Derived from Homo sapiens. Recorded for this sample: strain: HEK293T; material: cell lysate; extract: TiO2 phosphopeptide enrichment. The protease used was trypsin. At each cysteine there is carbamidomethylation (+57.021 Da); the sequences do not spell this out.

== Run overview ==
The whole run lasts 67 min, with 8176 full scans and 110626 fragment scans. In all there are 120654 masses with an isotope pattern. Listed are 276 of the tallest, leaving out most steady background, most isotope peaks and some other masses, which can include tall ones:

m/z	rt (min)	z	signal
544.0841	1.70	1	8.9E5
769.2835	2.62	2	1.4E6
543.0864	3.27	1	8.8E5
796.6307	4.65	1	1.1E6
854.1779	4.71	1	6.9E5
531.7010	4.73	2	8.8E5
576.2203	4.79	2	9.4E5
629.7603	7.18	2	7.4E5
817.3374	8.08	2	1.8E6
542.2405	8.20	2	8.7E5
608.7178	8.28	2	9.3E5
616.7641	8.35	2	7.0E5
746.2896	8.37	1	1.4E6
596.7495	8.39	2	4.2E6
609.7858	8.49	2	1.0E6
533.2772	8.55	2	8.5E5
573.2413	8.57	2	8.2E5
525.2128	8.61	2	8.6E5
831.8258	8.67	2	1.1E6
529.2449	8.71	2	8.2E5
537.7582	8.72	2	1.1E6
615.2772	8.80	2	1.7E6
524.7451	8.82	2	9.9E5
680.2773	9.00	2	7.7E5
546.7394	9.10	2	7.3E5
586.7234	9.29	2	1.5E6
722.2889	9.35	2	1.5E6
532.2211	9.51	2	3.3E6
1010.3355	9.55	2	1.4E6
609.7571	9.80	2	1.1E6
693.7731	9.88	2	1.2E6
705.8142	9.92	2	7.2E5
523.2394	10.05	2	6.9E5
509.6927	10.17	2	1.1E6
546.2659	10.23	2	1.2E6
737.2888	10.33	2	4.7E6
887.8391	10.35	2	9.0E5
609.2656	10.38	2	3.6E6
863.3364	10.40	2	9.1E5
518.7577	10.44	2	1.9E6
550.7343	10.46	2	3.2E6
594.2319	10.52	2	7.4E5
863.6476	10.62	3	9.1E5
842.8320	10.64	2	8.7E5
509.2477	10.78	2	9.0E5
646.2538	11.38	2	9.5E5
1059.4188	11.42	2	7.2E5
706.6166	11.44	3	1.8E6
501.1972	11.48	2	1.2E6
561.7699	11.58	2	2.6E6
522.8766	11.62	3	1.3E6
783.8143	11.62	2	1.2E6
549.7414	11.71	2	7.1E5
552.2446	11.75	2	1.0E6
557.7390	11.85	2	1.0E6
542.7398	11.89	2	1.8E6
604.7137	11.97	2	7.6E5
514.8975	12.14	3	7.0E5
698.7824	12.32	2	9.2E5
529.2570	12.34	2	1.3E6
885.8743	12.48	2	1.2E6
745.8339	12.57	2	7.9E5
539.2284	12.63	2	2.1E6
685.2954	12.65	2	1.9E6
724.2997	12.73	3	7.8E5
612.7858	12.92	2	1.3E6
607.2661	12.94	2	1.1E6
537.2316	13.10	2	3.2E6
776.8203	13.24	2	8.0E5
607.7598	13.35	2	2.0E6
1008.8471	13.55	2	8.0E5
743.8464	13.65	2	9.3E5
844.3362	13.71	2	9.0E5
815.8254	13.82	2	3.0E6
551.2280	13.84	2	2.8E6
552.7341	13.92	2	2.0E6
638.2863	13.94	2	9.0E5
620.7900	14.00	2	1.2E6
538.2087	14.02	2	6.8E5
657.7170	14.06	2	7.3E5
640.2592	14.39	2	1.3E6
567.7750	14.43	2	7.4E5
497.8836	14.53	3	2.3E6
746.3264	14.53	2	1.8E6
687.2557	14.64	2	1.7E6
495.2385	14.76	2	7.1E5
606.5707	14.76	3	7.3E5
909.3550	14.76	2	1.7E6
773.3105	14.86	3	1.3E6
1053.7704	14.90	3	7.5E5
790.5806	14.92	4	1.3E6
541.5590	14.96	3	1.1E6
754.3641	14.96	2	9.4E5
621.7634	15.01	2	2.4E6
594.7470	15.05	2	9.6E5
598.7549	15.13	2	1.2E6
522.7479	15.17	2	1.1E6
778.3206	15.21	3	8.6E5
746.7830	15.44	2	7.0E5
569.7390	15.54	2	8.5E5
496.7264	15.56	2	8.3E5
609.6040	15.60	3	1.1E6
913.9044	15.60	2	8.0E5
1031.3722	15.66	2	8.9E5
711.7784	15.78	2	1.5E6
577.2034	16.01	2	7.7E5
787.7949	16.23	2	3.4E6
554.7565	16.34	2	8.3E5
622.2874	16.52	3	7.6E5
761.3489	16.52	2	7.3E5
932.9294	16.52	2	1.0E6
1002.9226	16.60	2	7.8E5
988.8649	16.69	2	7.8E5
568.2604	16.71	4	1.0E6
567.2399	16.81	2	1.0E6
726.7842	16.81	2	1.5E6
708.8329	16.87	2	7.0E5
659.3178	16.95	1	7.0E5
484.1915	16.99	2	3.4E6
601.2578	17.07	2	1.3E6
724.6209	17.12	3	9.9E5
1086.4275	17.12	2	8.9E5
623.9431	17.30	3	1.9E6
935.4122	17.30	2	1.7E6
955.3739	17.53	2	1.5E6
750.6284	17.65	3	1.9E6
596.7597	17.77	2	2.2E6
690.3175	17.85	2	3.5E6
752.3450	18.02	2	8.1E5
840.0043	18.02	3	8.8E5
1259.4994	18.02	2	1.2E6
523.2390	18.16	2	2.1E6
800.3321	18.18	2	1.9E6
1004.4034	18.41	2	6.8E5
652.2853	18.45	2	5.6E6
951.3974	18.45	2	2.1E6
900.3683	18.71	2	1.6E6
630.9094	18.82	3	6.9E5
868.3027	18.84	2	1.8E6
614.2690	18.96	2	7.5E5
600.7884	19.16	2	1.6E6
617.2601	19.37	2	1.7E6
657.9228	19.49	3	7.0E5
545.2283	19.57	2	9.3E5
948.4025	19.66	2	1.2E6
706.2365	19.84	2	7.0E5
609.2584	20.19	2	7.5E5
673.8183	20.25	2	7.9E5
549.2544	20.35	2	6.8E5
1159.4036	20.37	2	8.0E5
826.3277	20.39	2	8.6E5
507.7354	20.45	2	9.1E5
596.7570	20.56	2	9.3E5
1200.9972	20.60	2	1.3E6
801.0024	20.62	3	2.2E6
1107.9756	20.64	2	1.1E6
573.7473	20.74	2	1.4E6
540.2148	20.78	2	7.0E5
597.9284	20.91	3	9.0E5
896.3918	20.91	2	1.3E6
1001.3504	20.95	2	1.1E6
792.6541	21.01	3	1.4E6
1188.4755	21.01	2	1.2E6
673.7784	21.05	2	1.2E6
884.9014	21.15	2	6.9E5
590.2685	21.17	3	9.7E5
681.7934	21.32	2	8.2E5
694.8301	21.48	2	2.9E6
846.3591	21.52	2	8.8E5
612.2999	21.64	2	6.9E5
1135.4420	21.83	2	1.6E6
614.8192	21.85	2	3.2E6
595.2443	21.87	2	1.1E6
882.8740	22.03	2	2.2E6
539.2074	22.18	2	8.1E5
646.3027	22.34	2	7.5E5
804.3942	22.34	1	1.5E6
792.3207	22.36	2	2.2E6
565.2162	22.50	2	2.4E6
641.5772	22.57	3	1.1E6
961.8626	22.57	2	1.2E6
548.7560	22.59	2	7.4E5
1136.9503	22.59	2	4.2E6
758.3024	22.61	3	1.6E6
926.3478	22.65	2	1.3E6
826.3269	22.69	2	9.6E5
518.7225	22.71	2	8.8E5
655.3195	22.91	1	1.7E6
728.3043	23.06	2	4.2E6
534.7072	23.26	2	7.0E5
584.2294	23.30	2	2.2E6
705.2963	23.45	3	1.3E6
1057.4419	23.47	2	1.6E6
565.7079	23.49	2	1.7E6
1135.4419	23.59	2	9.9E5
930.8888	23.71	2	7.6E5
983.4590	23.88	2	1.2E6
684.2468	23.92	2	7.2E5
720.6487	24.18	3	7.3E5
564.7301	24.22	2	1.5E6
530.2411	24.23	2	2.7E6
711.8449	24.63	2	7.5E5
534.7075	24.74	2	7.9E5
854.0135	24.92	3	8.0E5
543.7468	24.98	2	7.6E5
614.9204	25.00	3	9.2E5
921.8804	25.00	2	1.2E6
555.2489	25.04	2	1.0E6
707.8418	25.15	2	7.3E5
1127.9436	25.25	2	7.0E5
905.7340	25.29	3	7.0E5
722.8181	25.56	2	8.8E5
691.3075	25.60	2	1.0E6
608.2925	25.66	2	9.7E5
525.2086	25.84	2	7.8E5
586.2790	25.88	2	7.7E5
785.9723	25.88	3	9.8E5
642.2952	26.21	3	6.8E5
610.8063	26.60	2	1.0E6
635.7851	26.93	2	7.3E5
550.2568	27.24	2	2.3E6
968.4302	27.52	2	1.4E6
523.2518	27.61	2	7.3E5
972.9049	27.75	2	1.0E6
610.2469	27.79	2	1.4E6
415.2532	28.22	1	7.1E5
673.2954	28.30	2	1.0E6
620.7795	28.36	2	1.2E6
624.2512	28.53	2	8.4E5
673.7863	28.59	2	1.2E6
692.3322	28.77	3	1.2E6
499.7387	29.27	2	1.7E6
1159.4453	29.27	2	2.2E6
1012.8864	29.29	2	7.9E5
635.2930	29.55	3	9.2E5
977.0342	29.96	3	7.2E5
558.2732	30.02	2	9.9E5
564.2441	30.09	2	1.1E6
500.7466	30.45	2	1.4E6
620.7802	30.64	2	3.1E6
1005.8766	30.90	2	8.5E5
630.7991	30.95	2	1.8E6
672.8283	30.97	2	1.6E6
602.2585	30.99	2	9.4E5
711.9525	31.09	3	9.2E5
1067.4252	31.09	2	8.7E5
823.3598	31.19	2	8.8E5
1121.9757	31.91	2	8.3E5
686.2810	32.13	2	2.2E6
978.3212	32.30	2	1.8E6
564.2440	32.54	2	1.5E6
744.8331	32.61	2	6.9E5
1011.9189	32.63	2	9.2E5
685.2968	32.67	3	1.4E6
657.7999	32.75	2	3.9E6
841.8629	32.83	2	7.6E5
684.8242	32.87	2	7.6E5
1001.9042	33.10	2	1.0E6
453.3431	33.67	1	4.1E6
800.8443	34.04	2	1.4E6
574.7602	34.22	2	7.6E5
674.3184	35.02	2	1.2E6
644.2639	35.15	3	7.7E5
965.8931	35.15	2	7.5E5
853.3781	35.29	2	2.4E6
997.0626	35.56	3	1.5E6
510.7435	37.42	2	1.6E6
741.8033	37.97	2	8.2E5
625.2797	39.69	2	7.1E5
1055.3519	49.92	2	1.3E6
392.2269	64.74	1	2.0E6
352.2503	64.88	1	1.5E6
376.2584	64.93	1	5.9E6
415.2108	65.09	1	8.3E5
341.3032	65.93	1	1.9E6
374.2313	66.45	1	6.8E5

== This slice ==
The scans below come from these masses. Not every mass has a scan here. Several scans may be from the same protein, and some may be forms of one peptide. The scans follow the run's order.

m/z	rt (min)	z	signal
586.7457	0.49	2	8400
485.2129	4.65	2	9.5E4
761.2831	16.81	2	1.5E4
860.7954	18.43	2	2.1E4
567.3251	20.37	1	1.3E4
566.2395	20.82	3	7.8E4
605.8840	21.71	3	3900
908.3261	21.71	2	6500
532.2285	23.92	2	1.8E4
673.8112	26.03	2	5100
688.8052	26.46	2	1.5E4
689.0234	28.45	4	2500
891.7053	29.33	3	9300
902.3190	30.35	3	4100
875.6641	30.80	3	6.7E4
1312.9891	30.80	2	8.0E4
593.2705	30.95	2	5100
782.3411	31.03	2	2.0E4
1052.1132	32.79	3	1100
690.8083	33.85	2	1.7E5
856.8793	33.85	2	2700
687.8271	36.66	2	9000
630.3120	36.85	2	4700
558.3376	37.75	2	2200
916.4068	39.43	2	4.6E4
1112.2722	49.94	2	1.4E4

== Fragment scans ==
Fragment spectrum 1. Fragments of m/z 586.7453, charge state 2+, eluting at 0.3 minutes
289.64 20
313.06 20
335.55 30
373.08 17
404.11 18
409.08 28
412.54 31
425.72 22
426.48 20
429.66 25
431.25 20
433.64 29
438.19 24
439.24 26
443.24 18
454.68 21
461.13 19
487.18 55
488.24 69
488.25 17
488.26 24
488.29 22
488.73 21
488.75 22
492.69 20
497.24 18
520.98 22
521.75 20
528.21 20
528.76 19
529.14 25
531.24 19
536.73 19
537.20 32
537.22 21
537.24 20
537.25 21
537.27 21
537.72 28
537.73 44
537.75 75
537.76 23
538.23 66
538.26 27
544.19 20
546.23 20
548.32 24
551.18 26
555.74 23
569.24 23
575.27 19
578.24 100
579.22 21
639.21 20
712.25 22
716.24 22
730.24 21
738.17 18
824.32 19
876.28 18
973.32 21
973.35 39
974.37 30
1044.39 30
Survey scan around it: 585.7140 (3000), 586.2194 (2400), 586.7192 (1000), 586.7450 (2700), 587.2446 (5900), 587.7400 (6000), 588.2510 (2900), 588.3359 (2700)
Call: KAPSASDSDS[Phospho]K 0.25; or KAPSAS[Phospho]DSDSK 0.20; or KAPSASDS[Phospho]DSK 0.20; or KAPS[Phospho]ASDSDSK 0.20
From: Hepatoma-derived growth factor-related protein 2 (HDGFL2, Q7Z4V5)
Matched peaks for the first candidate:
578.24	precursor-NH3^2+
487.18	y9^2+
973.35	y9
1044.39	y10
538.26	precursor-H3PO4^2+ 13C
438.19	y9-H3PO4^2+
537.76	precursor-H3PO4^2+
876.28	y8

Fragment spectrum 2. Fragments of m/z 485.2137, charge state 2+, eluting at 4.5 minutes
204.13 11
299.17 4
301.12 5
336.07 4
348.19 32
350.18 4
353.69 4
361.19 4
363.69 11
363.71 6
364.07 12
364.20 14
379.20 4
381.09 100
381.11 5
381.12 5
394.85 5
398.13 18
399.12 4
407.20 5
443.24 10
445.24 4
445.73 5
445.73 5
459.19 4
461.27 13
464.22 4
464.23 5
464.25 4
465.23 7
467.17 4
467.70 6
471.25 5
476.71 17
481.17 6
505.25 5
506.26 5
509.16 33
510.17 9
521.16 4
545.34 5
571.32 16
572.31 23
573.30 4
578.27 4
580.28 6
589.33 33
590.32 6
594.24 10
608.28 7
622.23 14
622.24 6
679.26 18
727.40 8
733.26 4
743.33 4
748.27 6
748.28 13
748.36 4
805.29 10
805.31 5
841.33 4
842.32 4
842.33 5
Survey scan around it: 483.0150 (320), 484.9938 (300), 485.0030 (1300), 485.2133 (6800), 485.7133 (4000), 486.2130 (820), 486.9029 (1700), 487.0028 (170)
Call: Y[Phospho]HQIGSGK 0.99
From: Heterogeneous nuclear ribonucleoprotein D-like (HNRNPDL, O14979)
Matched peaks:
381.09	b2
589.33	y6
509.16	b3
348.19	y4
572.31	y6-NH3
679.26	b5
476.71	precursor-NH3^2+
571.32	y6-H2O
622.23	b4
461.27	y5
748.28	b6-H2O
594.24	a4
481.17	a3
805.31	b7-H2O
299.17	internal QIG

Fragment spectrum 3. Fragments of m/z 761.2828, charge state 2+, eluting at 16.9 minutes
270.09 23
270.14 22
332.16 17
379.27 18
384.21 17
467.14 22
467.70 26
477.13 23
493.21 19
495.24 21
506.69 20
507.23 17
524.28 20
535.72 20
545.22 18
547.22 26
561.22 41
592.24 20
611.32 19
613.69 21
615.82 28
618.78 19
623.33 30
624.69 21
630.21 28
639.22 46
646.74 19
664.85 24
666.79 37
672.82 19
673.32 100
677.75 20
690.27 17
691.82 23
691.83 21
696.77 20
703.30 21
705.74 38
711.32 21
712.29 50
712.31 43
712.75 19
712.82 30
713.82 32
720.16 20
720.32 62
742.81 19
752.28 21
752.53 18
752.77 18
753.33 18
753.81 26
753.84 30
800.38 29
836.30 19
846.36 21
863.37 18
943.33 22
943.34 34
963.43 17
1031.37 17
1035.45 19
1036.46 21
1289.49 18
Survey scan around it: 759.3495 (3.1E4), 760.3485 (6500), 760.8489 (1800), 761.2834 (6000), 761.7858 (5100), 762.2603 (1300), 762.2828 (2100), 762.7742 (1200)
Call: IMSCS[Phospho]PDTQCSR 0.65; or IMSCSPDTQCS[Phospho]R 0.15; or IMS[Phospho]CSPDTQCSR 0.05
From: (E3-independent) E2 ubiquitin-conjugating enzyme (UBE2O, Q9C0C9)
Matched peaks for the first candidate:
712.29	precursor-H3PO4^2+
639.22	y10^2+
561.22	b5-H3PO4
630.21	y10-H2O^2+
752.28	precursor-H2O^2+
506.69	y8-H2O^2+
863.37	y7
752.77	precursor-NH3^2+
332.16	b3

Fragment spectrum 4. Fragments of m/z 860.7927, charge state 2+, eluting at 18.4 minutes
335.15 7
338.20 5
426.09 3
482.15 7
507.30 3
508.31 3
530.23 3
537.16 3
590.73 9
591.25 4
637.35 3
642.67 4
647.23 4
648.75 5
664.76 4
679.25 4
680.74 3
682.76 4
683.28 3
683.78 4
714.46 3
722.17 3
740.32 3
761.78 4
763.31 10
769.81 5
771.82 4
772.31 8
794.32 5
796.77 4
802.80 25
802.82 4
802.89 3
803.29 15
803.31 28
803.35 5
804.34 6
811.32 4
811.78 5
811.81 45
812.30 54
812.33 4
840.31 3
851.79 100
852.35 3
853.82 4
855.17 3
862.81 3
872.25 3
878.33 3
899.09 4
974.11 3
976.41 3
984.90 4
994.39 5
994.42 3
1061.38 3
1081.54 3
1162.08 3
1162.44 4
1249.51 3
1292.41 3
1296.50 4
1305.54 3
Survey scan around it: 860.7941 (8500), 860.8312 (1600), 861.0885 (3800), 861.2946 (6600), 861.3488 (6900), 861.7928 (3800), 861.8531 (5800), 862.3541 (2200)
Call: EES[Phospho]DGEY[Phospho]DEFGRK 0.99
From: Zinc finger Ran-binding domain-containing protein 2 (ZRANB2, O95218)
Matched peaks:
851.79	precursor-H2O^2+
811.81	precursor-H3PO4^2+
590.73	y9^2+
994.39	y7
1162.44	y9-H2O
682.76	y11-H3PO4^2+
426.09	b3
507.30	y4
872.25	b7-H3PO4

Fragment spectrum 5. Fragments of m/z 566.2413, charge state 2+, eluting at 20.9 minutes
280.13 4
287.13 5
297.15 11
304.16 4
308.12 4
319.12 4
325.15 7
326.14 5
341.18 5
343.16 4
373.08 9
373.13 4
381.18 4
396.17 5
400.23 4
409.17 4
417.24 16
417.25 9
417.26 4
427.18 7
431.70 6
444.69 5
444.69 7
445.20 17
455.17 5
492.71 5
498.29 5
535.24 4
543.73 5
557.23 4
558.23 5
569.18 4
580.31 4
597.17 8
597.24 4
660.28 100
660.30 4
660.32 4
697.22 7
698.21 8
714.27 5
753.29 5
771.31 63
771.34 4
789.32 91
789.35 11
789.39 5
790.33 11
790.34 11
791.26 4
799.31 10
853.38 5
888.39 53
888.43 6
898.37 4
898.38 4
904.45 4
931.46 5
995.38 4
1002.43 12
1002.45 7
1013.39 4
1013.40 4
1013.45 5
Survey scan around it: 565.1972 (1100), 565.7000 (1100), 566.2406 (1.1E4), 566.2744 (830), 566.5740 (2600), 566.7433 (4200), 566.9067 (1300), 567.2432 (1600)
Call: ENVEY[Phospho]IER 0.99
From: Zinc finger Ran-binding domain-containing protein 2 (ZRANB2, O95218)
Matched peaks:
660.28	y4
789.32	y5
771.31	y5-H2O
888.39	y6
417.24	y3
1002.43	y7
373.08	internal EY[Phospho]
698.21	b5-NH3
697.22	b5-H2O
325.15	b3-H2O
444.69	y6^2+
492.71	y7-H2O^2+
455.17	b4-NH3
326.14	b3-NH3
287.13	y2-NH3
343.16	b3
557.23	precursor-H2O^2+
304.16	y2

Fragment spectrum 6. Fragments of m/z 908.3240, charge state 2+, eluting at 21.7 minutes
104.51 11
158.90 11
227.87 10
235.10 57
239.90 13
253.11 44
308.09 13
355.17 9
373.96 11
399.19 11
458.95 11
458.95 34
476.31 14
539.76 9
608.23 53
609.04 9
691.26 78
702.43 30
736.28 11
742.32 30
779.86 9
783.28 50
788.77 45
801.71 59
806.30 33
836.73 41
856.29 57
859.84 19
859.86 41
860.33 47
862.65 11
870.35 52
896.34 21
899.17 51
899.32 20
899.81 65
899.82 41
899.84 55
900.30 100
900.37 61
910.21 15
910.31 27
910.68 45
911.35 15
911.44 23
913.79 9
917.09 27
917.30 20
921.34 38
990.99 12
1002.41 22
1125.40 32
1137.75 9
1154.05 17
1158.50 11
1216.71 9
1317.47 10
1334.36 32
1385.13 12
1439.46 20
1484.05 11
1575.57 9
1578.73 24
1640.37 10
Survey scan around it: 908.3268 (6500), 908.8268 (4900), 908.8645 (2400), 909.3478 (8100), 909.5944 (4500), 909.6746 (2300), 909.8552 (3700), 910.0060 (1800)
Call: NHQLY[Phospho]CNDCY[Phospho]LR 0.90
From: LIM domain only protein 7 (LMO7, Q8WWI1)
Matched peaks:
691.26	y4
899.81	precursor-NH3^2+
899.82	precursor-H2O^2+ 13C
806.30	y5
1125.40	b8
899.32	precursor-H2O^2+
736.28	b5

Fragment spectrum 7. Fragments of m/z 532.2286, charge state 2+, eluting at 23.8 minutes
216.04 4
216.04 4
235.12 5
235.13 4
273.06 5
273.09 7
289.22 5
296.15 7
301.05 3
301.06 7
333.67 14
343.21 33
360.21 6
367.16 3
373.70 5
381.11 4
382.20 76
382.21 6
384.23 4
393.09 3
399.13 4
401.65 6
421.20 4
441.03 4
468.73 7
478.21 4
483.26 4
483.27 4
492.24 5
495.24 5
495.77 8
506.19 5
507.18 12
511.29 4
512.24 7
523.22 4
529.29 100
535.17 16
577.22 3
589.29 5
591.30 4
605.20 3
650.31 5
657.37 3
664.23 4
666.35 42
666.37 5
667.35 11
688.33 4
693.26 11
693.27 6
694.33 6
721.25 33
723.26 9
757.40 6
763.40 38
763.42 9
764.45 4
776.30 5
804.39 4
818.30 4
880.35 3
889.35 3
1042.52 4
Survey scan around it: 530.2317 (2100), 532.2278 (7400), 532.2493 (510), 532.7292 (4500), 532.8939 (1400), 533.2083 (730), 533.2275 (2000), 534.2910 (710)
Call: GY[Phospho]PHWPAR 0.99
From: Hepatoma-derived growth factor-related protein 2 (HDGFL2, Q7Z4V5) (or a close relative)
Matched peaks:
529.29	y4
382.20	y6^2+
666.35	y5
763.40	y6
721.25	b5
343.21	y3
535.17	b4
333.67	y5^2+
507.18	a4
693.26	a5
301.06	b2
273.06	a2
235.12	internal PH
589.29	internal PHWPA
523.22	precursor-H2O^2+
421.20	internal PHW
818.30	b6
664.23	internal Y[Phospho]PHW
889.35	b7

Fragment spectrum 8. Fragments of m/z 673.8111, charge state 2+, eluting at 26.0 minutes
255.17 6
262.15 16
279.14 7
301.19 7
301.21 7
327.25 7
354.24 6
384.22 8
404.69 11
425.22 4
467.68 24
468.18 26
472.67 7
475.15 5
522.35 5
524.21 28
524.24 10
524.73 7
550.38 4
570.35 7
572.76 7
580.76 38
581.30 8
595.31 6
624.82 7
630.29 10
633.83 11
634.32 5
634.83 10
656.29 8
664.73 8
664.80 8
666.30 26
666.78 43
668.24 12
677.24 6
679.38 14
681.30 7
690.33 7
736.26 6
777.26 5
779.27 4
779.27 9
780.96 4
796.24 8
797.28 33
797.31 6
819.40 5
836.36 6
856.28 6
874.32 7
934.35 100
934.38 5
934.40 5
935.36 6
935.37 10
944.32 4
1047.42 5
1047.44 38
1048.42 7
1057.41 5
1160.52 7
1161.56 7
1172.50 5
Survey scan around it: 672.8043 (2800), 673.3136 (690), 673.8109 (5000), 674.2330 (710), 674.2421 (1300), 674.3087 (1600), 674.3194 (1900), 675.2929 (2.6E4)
Call: SVLIHEY[Phospho]YSR 0.85; or SVLIHEYY[Phospho]SR 0.15
From: Eukaryotic translation initiation factor 3 subunit F (EIF3F, O00303)
Matched peaks for the first candidate:
934.35	y6
580.76	y8^2+
1047.44	y7
797.28	y5
524.21	y7^2+
468.18	y6^2+ 13C
467.68	y6^2+
262.15	y2
679.38	b6
668.24	y4
630.29	y9^2+
779.27	y5-H2O
664.80	precursor-H2O^2+
624.82	precursor-H3PO4^2+
1160.52	y8
1172.50	b9
425.22	y3

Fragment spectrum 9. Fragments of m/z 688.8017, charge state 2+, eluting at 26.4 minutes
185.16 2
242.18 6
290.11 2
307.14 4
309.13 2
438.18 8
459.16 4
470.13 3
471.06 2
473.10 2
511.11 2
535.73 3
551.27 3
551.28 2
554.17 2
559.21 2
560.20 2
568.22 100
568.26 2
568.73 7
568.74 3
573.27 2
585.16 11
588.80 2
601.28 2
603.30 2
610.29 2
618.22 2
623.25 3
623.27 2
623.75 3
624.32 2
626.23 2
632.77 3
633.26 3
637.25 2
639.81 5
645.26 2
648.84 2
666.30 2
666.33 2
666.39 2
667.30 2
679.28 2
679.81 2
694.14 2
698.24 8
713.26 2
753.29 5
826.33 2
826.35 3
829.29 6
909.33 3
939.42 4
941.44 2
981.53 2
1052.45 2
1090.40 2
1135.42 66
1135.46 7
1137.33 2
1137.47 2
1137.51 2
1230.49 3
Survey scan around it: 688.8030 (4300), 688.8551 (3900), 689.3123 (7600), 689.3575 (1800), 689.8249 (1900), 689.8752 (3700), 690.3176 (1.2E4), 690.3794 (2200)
Call: LKPEY[Phospho]DIMCK 0.99
From: Obg-like ATPase 1 (OLA1, Q9NTK5)
Matched peaks:
568.22	y8^2+
1135.42	y8
585.16	internal PEY[Phospho]D
698.24	internal PEY[Phospho]DI
438.18	y3
242.18	b2
639.81	precursor-H3PO4^2+
307.14	y2
939.42	b7
551.27	y4
470.13	internal PEY[Phospho]
535.73	b8^2+
909.33	y6
1230.49	b9
623.75	y9-NH3^2+
623.25	y9-H2O^2+
559.21	y8-H2O^2+
666.30	y5
826.33	b6
1052.45	b8-H2O
679.81	precursor-H2O^2+
290.11	y2-NH3

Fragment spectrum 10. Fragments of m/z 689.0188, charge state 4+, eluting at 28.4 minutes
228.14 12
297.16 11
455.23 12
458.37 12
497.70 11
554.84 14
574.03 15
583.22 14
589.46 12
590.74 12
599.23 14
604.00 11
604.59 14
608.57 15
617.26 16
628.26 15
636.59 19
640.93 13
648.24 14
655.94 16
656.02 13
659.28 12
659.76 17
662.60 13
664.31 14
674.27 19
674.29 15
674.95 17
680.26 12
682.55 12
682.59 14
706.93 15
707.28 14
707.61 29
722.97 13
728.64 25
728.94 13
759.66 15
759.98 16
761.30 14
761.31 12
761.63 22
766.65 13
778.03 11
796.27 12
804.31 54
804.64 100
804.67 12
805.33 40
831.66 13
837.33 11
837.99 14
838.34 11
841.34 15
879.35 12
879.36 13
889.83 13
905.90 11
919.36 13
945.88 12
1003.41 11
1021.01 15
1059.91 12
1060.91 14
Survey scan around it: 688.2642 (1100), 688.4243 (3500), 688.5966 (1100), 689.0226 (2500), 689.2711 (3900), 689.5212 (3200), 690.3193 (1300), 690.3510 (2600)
Call: ENVEYIEREES[Phospho]DGEY[Phospho]DEFGRK 0.70; or ENVEY[Phospho]IEREESDGEY[Phospho]DEFGRK 0.20
From: Zinc finger Ran-binding domain-containing protein 2 (ZRANB2, O95218)
Matched peaks for the first candidate:
804.64	y18^3+ 13C
804.31	y18^3+
761.63	y17^3+ 13C
617.26	b5-H2O
706.93	y16^3+
648.24	y10^2+
761.30	y17^3+
1059.91	y16^2+
590.74	y9^2+
796.27	y12^2+
497.70	y7^2+
837.33	y19^3+

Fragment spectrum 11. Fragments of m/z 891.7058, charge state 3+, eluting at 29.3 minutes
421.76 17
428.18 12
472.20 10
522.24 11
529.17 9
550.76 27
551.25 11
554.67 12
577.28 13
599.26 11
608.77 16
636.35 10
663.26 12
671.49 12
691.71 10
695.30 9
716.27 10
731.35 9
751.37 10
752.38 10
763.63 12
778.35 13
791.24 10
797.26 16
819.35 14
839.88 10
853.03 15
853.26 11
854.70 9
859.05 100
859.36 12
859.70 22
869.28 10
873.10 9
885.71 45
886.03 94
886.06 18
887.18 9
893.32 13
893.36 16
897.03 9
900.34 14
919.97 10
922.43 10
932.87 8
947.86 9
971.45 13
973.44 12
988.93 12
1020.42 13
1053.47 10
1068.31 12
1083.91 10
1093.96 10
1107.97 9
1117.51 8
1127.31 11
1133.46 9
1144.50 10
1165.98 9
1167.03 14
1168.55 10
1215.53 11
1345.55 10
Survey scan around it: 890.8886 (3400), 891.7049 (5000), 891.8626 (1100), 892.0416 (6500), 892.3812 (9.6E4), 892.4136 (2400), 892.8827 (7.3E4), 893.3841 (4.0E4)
Call: ENVEY[Phospho]IEREESDGEYDEFGRK 0.75; or ENVEYIEREES[Phospho]DGEYDEFGRK 0.15
From: Zinc finger Ran-binding domain-containing protein 2 (ZRANB2, O95218)
Matched peaks for the first candidate:
859.05	precursor-H3PO4^3+
886.03	precursor-NH3^3+
885.71	precursor-H2O^3+
550.76	y9^2+
971.45	y16-NH3^2+
522.24	y8^2+
599.26	y10-H2O^2+
1215.53	y10
636.35	y5
1083.91	b17^2+
472.20	b4
751.37	y6
1165.98	y18^2+

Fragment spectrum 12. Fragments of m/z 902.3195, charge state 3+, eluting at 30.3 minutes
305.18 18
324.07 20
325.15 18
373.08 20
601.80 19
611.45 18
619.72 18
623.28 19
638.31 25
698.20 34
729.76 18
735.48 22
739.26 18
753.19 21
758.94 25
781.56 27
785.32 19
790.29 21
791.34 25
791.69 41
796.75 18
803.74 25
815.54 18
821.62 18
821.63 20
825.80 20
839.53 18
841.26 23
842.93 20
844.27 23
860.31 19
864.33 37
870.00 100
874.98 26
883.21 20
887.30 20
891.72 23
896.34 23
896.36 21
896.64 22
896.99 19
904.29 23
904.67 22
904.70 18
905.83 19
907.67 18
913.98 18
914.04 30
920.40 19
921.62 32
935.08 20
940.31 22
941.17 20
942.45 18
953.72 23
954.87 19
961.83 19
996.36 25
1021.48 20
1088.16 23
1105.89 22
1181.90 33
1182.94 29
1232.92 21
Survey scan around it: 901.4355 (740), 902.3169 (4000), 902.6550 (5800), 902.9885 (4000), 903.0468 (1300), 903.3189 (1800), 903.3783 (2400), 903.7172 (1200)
Call: ENVEY[Phospho]IEREES[Phospho]DGEY[Phospho]DEFGR 0.55
From: Zinc finger Ran-binding domain-containing protein 2 (ZRANB2, O95218), if the peptide is right
Matched peaks:
698.20	b5-NH3
1181.90	y17^2+
896.64	precursor-NH3^3+
825.80	y13-H3PO4^2+
623.28	y5
325.15	b3-H2O
796.75	y12^2+

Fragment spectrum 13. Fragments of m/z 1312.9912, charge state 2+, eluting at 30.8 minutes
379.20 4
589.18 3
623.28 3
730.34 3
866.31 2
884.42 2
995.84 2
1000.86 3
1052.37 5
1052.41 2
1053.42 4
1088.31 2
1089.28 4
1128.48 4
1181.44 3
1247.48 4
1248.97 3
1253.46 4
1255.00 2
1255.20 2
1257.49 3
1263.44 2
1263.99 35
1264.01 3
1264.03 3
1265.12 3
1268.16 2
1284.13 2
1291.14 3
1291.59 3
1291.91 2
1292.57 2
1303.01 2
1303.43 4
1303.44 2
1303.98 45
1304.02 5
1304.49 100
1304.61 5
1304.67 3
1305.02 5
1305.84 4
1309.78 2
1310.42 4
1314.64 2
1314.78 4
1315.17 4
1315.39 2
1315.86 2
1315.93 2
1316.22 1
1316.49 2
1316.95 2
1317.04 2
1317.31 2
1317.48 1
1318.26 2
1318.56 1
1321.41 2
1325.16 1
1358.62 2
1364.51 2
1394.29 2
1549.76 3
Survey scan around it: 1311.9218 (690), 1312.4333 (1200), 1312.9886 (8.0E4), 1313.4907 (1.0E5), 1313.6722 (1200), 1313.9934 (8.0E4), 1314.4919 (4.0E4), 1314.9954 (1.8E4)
Call: ENVEYIEREES[Phospho]DGEY[Phospho]DEFGR 0.90
From: Zinc finger Ran-binding domain-containing protein 2 (ZRANB2, O95218)
Matched peaks:
1304.49	precursor-NH3^2+
1303.98	precursor-H2O^2+
1263.99	precursor-H3PO4^2+
1052.37	y8
379.20	y3
623.28	y5
730.34	b6-H2O
1291.59	b10
866.31	y6
995.84	y15^2+

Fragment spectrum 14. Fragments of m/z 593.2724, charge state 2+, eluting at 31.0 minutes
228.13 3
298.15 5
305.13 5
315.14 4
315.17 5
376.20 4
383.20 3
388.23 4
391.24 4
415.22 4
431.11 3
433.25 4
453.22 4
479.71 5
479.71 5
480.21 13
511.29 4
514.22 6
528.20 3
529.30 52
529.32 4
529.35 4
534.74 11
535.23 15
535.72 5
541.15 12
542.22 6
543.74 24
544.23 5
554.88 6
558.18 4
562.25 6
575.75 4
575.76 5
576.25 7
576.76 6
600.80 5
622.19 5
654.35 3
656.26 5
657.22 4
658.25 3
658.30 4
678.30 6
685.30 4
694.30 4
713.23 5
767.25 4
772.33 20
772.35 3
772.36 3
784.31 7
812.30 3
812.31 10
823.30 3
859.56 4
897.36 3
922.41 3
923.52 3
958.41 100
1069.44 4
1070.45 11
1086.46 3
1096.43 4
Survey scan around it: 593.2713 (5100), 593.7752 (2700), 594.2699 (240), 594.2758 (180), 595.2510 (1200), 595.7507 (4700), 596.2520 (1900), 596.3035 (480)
Call: VQWY[Phospho]PEGVK 0.99
From: (E3-independent) E2 ubiquitin-conjugating enzyme (UBE2O, Q9C0C9)
Matched peaks:
958.41	y7
529.30	y5
543.74	y8^2+
772.33	y6
535.23	y8-NH3^2+
534.74	y8-H2O^2+
479.71	y7^2+
511.29	y5-H2O
558.18	internal QWY[Phospho]
415.22	y4-NH3
1069.44	y8-NH3
315.14	internal QW
228.13	b2
1086.46	y8

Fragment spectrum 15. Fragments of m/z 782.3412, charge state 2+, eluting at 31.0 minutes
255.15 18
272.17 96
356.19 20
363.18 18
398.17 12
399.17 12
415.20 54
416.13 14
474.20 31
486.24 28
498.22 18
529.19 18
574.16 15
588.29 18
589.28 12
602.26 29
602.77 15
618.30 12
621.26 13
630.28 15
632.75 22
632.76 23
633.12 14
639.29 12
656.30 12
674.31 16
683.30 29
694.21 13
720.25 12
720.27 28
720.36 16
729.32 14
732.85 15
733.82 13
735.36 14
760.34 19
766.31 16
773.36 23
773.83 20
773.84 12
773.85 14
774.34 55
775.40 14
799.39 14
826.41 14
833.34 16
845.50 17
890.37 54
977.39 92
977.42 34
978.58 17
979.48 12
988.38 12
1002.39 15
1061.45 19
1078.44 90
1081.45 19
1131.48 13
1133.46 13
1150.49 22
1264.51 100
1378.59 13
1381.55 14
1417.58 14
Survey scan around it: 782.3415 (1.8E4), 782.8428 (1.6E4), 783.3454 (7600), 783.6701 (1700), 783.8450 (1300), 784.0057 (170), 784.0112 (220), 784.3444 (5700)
Call: WIDATSGIY[Phospho]NSEK 0.98
From: LIM domain only protein 7 (LMO7, Q8WWI1)
Matched peaks:
1264.51	y11
272.17	a2
977.39	y8
1078.44	y9
890.37	y7
415.20	b3
720.27	y5
486.24	b4
632.76	y11^2+
773.83	precursor-NH3^2+
833.34	y6
674.31	b6
574.16	internal Y[Phospho]NSE
826.41	b8-H2O
1417.58	b12
1131.48	y10-H2O
656.30	b6-H2O

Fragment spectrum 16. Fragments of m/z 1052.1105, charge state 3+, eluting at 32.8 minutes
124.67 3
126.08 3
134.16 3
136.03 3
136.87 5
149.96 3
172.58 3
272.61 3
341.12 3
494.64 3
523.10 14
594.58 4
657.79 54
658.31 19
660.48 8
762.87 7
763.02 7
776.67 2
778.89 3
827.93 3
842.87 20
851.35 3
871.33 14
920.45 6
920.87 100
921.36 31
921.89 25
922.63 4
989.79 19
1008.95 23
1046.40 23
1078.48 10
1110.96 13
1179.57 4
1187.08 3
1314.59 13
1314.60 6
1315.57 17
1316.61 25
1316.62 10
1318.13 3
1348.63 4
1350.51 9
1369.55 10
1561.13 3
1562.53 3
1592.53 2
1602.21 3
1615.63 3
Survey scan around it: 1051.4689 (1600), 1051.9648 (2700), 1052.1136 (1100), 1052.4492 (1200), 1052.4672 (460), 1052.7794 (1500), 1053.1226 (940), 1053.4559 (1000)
Call: no confident match

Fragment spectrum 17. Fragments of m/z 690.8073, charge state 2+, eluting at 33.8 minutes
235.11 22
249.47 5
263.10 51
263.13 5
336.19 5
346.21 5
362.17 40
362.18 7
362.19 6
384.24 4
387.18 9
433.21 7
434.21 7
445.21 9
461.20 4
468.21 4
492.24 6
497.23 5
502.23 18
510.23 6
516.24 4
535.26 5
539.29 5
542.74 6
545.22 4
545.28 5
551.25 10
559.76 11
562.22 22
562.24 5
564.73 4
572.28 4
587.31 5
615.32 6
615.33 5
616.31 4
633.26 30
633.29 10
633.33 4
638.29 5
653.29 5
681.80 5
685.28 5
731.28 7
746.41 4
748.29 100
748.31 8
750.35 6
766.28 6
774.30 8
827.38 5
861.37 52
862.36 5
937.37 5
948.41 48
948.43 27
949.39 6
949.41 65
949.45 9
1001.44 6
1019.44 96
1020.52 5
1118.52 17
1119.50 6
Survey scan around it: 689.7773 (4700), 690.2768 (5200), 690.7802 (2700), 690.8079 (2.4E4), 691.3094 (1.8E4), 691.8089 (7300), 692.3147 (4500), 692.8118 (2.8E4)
Call: DFVASIDATY[Phospho]AK 0.99
From: DNA replication licensing factor MCM3 (MCM3, P25205)
Matched peaks:
748.29	y6
1019.44	y9
861.37	y7
263.10	b2
948.41	y8
362.17	b3
633.26	y5
562.22	y4
235.11	a2
502.23	b5-H2O
1118.52	y10
559.76	y10^2+
551.25	y10-NH3^2+
633.29	y11^2+
387.18	internal ASID
731.28	y6-NH3
433.21	b4
510.23	y9^2+
615.32	b6-H2O
1001.44	y9-H2O
681.80	precursor-H2O^2+
633.33	b6

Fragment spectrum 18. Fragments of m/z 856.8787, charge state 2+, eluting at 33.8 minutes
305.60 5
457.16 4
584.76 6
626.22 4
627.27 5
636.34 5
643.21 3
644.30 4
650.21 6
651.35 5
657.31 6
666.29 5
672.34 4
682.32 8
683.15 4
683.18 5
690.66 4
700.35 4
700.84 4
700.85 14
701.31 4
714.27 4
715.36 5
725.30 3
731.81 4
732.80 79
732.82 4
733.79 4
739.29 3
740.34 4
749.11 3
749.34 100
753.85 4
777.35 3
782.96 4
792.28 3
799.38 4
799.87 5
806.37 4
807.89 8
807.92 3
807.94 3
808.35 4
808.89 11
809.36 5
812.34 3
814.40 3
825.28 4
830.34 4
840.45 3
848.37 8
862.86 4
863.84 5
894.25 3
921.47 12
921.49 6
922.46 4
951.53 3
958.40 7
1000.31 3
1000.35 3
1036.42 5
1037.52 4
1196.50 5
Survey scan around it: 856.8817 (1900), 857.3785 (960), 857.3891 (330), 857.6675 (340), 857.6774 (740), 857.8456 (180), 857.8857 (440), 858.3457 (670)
Call: TNPS[Phospho]PTNPFSSDLQK 0.65; or TNPSPT[Phospho]NPFSSDLQK 0.25
From: Protein numb homolog (NUMB, P49757)
Matched peaks for the first candidate:
749.34	y13^2+
921.47	y8
848.37	precursor-NH3^2+
807.89	precursor-H3PO4^2+
1036.42	b9
806.37	y14^2+
700.35	y13-H3PO4^2+
740.34	y13-H2O^2+
792.28	b7

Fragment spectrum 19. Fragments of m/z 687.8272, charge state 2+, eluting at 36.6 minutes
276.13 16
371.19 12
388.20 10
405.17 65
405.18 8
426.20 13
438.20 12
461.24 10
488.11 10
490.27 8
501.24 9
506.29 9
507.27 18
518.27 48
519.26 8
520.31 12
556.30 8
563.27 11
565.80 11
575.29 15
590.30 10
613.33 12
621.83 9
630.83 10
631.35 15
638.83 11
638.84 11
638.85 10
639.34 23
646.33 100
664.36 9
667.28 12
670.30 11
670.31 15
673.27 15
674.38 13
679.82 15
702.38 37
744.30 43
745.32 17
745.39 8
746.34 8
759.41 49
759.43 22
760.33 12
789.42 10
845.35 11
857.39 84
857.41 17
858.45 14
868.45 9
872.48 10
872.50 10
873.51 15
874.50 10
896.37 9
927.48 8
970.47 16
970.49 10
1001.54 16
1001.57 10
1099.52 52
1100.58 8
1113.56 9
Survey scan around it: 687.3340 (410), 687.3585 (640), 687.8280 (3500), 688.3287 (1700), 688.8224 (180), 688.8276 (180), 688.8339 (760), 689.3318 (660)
Call: FQELLAS[Phospho]PAYR 0.99
From: Ribosome biogenesis protein SLX9 homolog (SLX9, Q9NSI2)
Matched peaks:
646.33	y6-H3PO4
857.39	y7
405.17	b3
1099.52	y9
759.41	y7-H3PO4
518.27	b4
744.30	y6
702.38	b6
1001.54	y9-H3PO4
970.47	y8
276.13	b2
575.29	y5-H3PO4
631.35	b5
673.27	y5
674.38	a6
371.19	internal QEL
613.33	b5-H2O
638.84	precursor-H3PO4^2+
872.50	y8-H3PO4
501.24	b4-NH3
868.45	b8-H3PO4
490.27	a4

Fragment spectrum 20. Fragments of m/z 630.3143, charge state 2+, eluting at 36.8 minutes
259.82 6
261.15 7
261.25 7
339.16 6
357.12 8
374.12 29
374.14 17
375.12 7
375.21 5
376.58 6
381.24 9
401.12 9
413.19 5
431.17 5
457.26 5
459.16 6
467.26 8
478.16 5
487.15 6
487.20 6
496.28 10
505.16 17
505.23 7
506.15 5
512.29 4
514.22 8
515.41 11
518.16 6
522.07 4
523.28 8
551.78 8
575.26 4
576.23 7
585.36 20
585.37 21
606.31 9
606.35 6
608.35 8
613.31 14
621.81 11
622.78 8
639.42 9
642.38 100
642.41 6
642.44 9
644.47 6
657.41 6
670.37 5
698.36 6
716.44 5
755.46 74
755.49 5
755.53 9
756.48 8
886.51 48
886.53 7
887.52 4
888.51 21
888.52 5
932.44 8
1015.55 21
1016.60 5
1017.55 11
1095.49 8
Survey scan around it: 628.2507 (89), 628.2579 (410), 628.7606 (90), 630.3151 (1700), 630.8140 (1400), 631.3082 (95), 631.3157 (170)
Call: DEEMIGPIIDK 0.99
From: Obg-like ATPase 1 (OLA1, Q9NTK5)
Matched peaks:
642.38	y6
755.46	y7
886.51	y8
374.12	b3
1015.55	y9
585.36	y5
505.16	b4
621.81	precursor-NH3^2+
1095.49	b10-H2O
487.15	b4-H2O

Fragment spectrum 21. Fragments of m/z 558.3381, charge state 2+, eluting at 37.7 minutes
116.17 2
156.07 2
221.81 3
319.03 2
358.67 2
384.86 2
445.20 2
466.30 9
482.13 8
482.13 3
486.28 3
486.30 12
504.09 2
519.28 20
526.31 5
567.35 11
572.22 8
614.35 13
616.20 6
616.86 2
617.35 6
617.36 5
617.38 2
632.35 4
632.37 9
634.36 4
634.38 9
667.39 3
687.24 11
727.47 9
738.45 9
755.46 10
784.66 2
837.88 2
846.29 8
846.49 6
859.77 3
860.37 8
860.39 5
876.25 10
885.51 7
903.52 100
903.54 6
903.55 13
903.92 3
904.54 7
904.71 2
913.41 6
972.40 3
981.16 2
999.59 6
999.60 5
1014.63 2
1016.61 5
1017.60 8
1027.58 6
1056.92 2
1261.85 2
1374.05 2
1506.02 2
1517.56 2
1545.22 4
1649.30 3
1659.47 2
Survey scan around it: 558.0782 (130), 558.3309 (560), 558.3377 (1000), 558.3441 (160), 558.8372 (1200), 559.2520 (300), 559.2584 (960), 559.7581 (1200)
Call: VIGTLLGTVDK 0.99
From: Eukaryotic translation initiation factor 3 subunit F (EIF3F, O00303)
Matched peaks:
903.52	y9
519.28	y5
614.35	y6-H2O
755.46	b8
466.30	b5-H2O
727.47	a8
632.37	y6
885.51	y9-H2O
999.59	y10-NH3
846.49	y8
1016.61	y10

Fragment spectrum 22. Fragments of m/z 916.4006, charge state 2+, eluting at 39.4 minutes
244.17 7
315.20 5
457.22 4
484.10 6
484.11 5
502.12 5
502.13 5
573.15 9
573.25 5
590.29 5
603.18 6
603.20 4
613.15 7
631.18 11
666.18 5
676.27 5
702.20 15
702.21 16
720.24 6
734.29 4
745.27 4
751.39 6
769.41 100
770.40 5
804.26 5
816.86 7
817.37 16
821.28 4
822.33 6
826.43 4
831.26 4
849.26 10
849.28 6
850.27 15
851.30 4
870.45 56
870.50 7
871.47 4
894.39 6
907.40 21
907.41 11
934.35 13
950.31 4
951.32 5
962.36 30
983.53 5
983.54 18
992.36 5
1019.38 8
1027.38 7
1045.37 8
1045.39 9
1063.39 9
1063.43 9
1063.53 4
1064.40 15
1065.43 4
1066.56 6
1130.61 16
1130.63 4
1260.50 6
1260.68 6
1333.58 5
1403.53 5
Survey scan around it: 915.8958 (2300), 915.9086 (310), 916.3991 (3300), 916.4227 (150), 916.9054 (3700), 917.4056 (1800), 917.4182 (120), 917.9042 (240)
Call: AEEY[Phospho]EFLTPVEEAPK 0.90
From: Rho GDP-dissociation inhibitor 1 (ARHGDIA, P52565)
Matched peaks:
769.41	y7
870.45	y8
962.36	b7
907.40	precursor-H2O^2+
983.54	y9
1130.61	y10
702.20	b5
1063.39	b8
1045.39	b8-H2O
573.15	b4
244.17	y2
849.28	b6
751.39	y7-H2O
315.20	y3
821.28	a6
831.26	b6-H2O

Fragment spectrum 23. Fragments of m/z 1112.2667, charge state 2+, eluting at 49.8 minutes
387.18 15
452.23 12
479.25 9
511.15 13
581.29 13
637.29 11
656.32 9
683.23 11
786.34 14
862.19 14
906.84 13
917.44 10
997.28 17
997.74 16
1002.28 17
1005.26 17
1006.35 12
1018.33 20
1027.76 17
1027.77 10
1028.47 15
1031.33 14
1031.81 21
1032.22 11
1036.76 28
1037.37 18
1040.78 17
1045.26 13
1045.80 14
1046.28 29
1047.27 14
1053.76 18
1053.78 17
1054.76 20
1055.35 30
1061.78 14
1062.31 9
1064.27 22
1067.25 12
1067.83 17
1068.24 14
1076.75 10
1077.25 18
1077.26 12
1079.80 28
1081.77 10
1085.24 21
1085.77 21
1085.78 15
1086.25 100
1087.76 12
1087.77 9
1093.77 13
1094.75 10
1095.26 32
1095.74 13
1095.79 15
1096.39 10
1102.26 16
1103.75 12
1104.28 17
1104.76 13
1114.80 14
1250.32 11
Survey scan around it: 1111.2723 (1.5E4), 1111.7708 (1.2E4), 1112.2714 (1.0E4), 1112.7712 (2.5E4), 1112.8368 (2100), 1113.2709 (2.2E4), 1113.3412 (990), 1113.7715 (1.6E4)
Call: not identified

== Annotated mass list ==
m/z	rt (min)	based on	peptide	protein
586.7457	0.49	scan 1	KAPSASDSDS[Phospho]K (site uncertain)	HDGFL2
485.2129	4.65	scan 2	Y[Phospho]HQIGSGK	HNRNPDL
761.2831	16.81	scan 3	IMSCS[Phospho]PDTQCSR (site uncertain)	UBE2O
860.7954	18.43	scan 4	EES[Phospho]DGEY[Phospho]DEFGRK	ZRANB2
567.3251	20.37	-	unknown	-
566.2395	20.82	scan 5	ENVEY[Phospho]IER	ZRANB2
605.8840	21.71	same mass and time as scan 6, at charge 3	NHQLY[Phospho]CNDCY[Phospho]LR	LMO7
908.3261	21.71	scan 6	NHQLY[Phospho]CNDCY[Phospho]LR	LMO7
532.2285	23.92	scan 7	GY[Phospho]PHWPAR	HDGFL2 (or a close relative)
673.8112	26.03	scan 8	SVLIHEY[Phospho]YSR (site uncertain)	EIF3F
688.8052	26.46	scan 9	LKPEY[Phospho]DIMCK	OLA1
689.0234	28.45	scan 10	ENVEYIEREES[Phospho]DGEY[Phospho]DEFGRK (site uncertain)	ZRANB2
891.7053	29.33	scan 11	ENVEY[Phospho]IEREESDGEYDEFGRK (site uncertain)	ZRANB2
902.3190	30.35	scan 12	ENVEY[Phospho]IEREES[Phospho]DGEY[Phospho]DEFGR (uncertain)	ZRANB2, if the peptide is right
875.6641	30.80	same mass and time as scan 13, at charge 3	ENVEYIEREES[Phospho]DGEY[Phospho]DEFGR	ZRANB2
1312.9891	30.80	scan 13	ENVEYIEREES[Phospho]DGEY[Phospho]DEFGR	ZRANB2
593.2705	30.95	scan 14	VQWY[Phospho]PEGVK	UBE2O
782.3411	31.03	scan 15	WIDATSGIY[Phospho]NSEK	LMO7
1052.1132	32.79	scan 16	unknown	-
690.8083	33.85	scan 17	DFVASIDATY[Phospho]AK	MCM3
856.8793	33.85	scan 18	TNPS[Phospho]PTNPFSSDLQK (site uncertain)	NUMB
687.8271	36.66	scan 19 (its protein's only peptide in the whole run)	FQELLAS[Phospho]PAYR	SLX9 (rests on one peptide)
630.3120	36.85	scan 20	DEEMIGPIIDK	OLA1
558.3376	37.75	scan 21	VIGTLLGTVDK	EIF3F
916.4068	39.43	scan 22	AEEY[Phospho]EFLTPVEEAPK	ARHGDIA
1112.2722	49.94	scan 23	unknown	-

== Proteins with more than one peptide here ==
- Scans 1 and 7: 2 peptides of Hepatoma-derived growth factor-related protein 2 (HDGFL2, Q7Z4V5). These scans cover residues 17-24 and 227-237 of its 671 residues. 1 of the peptides could also come from a close relative.
- Scans 3 and 14: 2 peptides of (E3-independent) E2 ubiquitin-conjugating enzyme (UBE2O, Q9C0C9). These scans cover residues 124-132 and 397-408 of its 1292 residues.
- Scans 4, 5, 10, 11 and 13: 4 peptides of Zinc finger Ran-binding domain-containing protein 2 (ZRANB2, O95218). These scans cover residues 110-130 of its 330 residues. Scan 12 may belong here too.
- Scans 6 and 15: 2 peptides of LIM domain only protein 7 (LMO7, Q8WWI1). These scans cover residues 1134-1146 and 1663-1674 of its 1683 residues.
- Scans 8 and 21: 2 peptides of Eukaryotic translation initiation factor 3 subunit F (EIF3F, O00303). These scans cover residues 116-126 and 183-192 of its 357 residues.
- Scans 9 and 20: 2 peptides of Obg-like ATPase 1 (OLA1, Q9NTK5). These scans cover residues 156-166 and 179-188 of its 396 residues.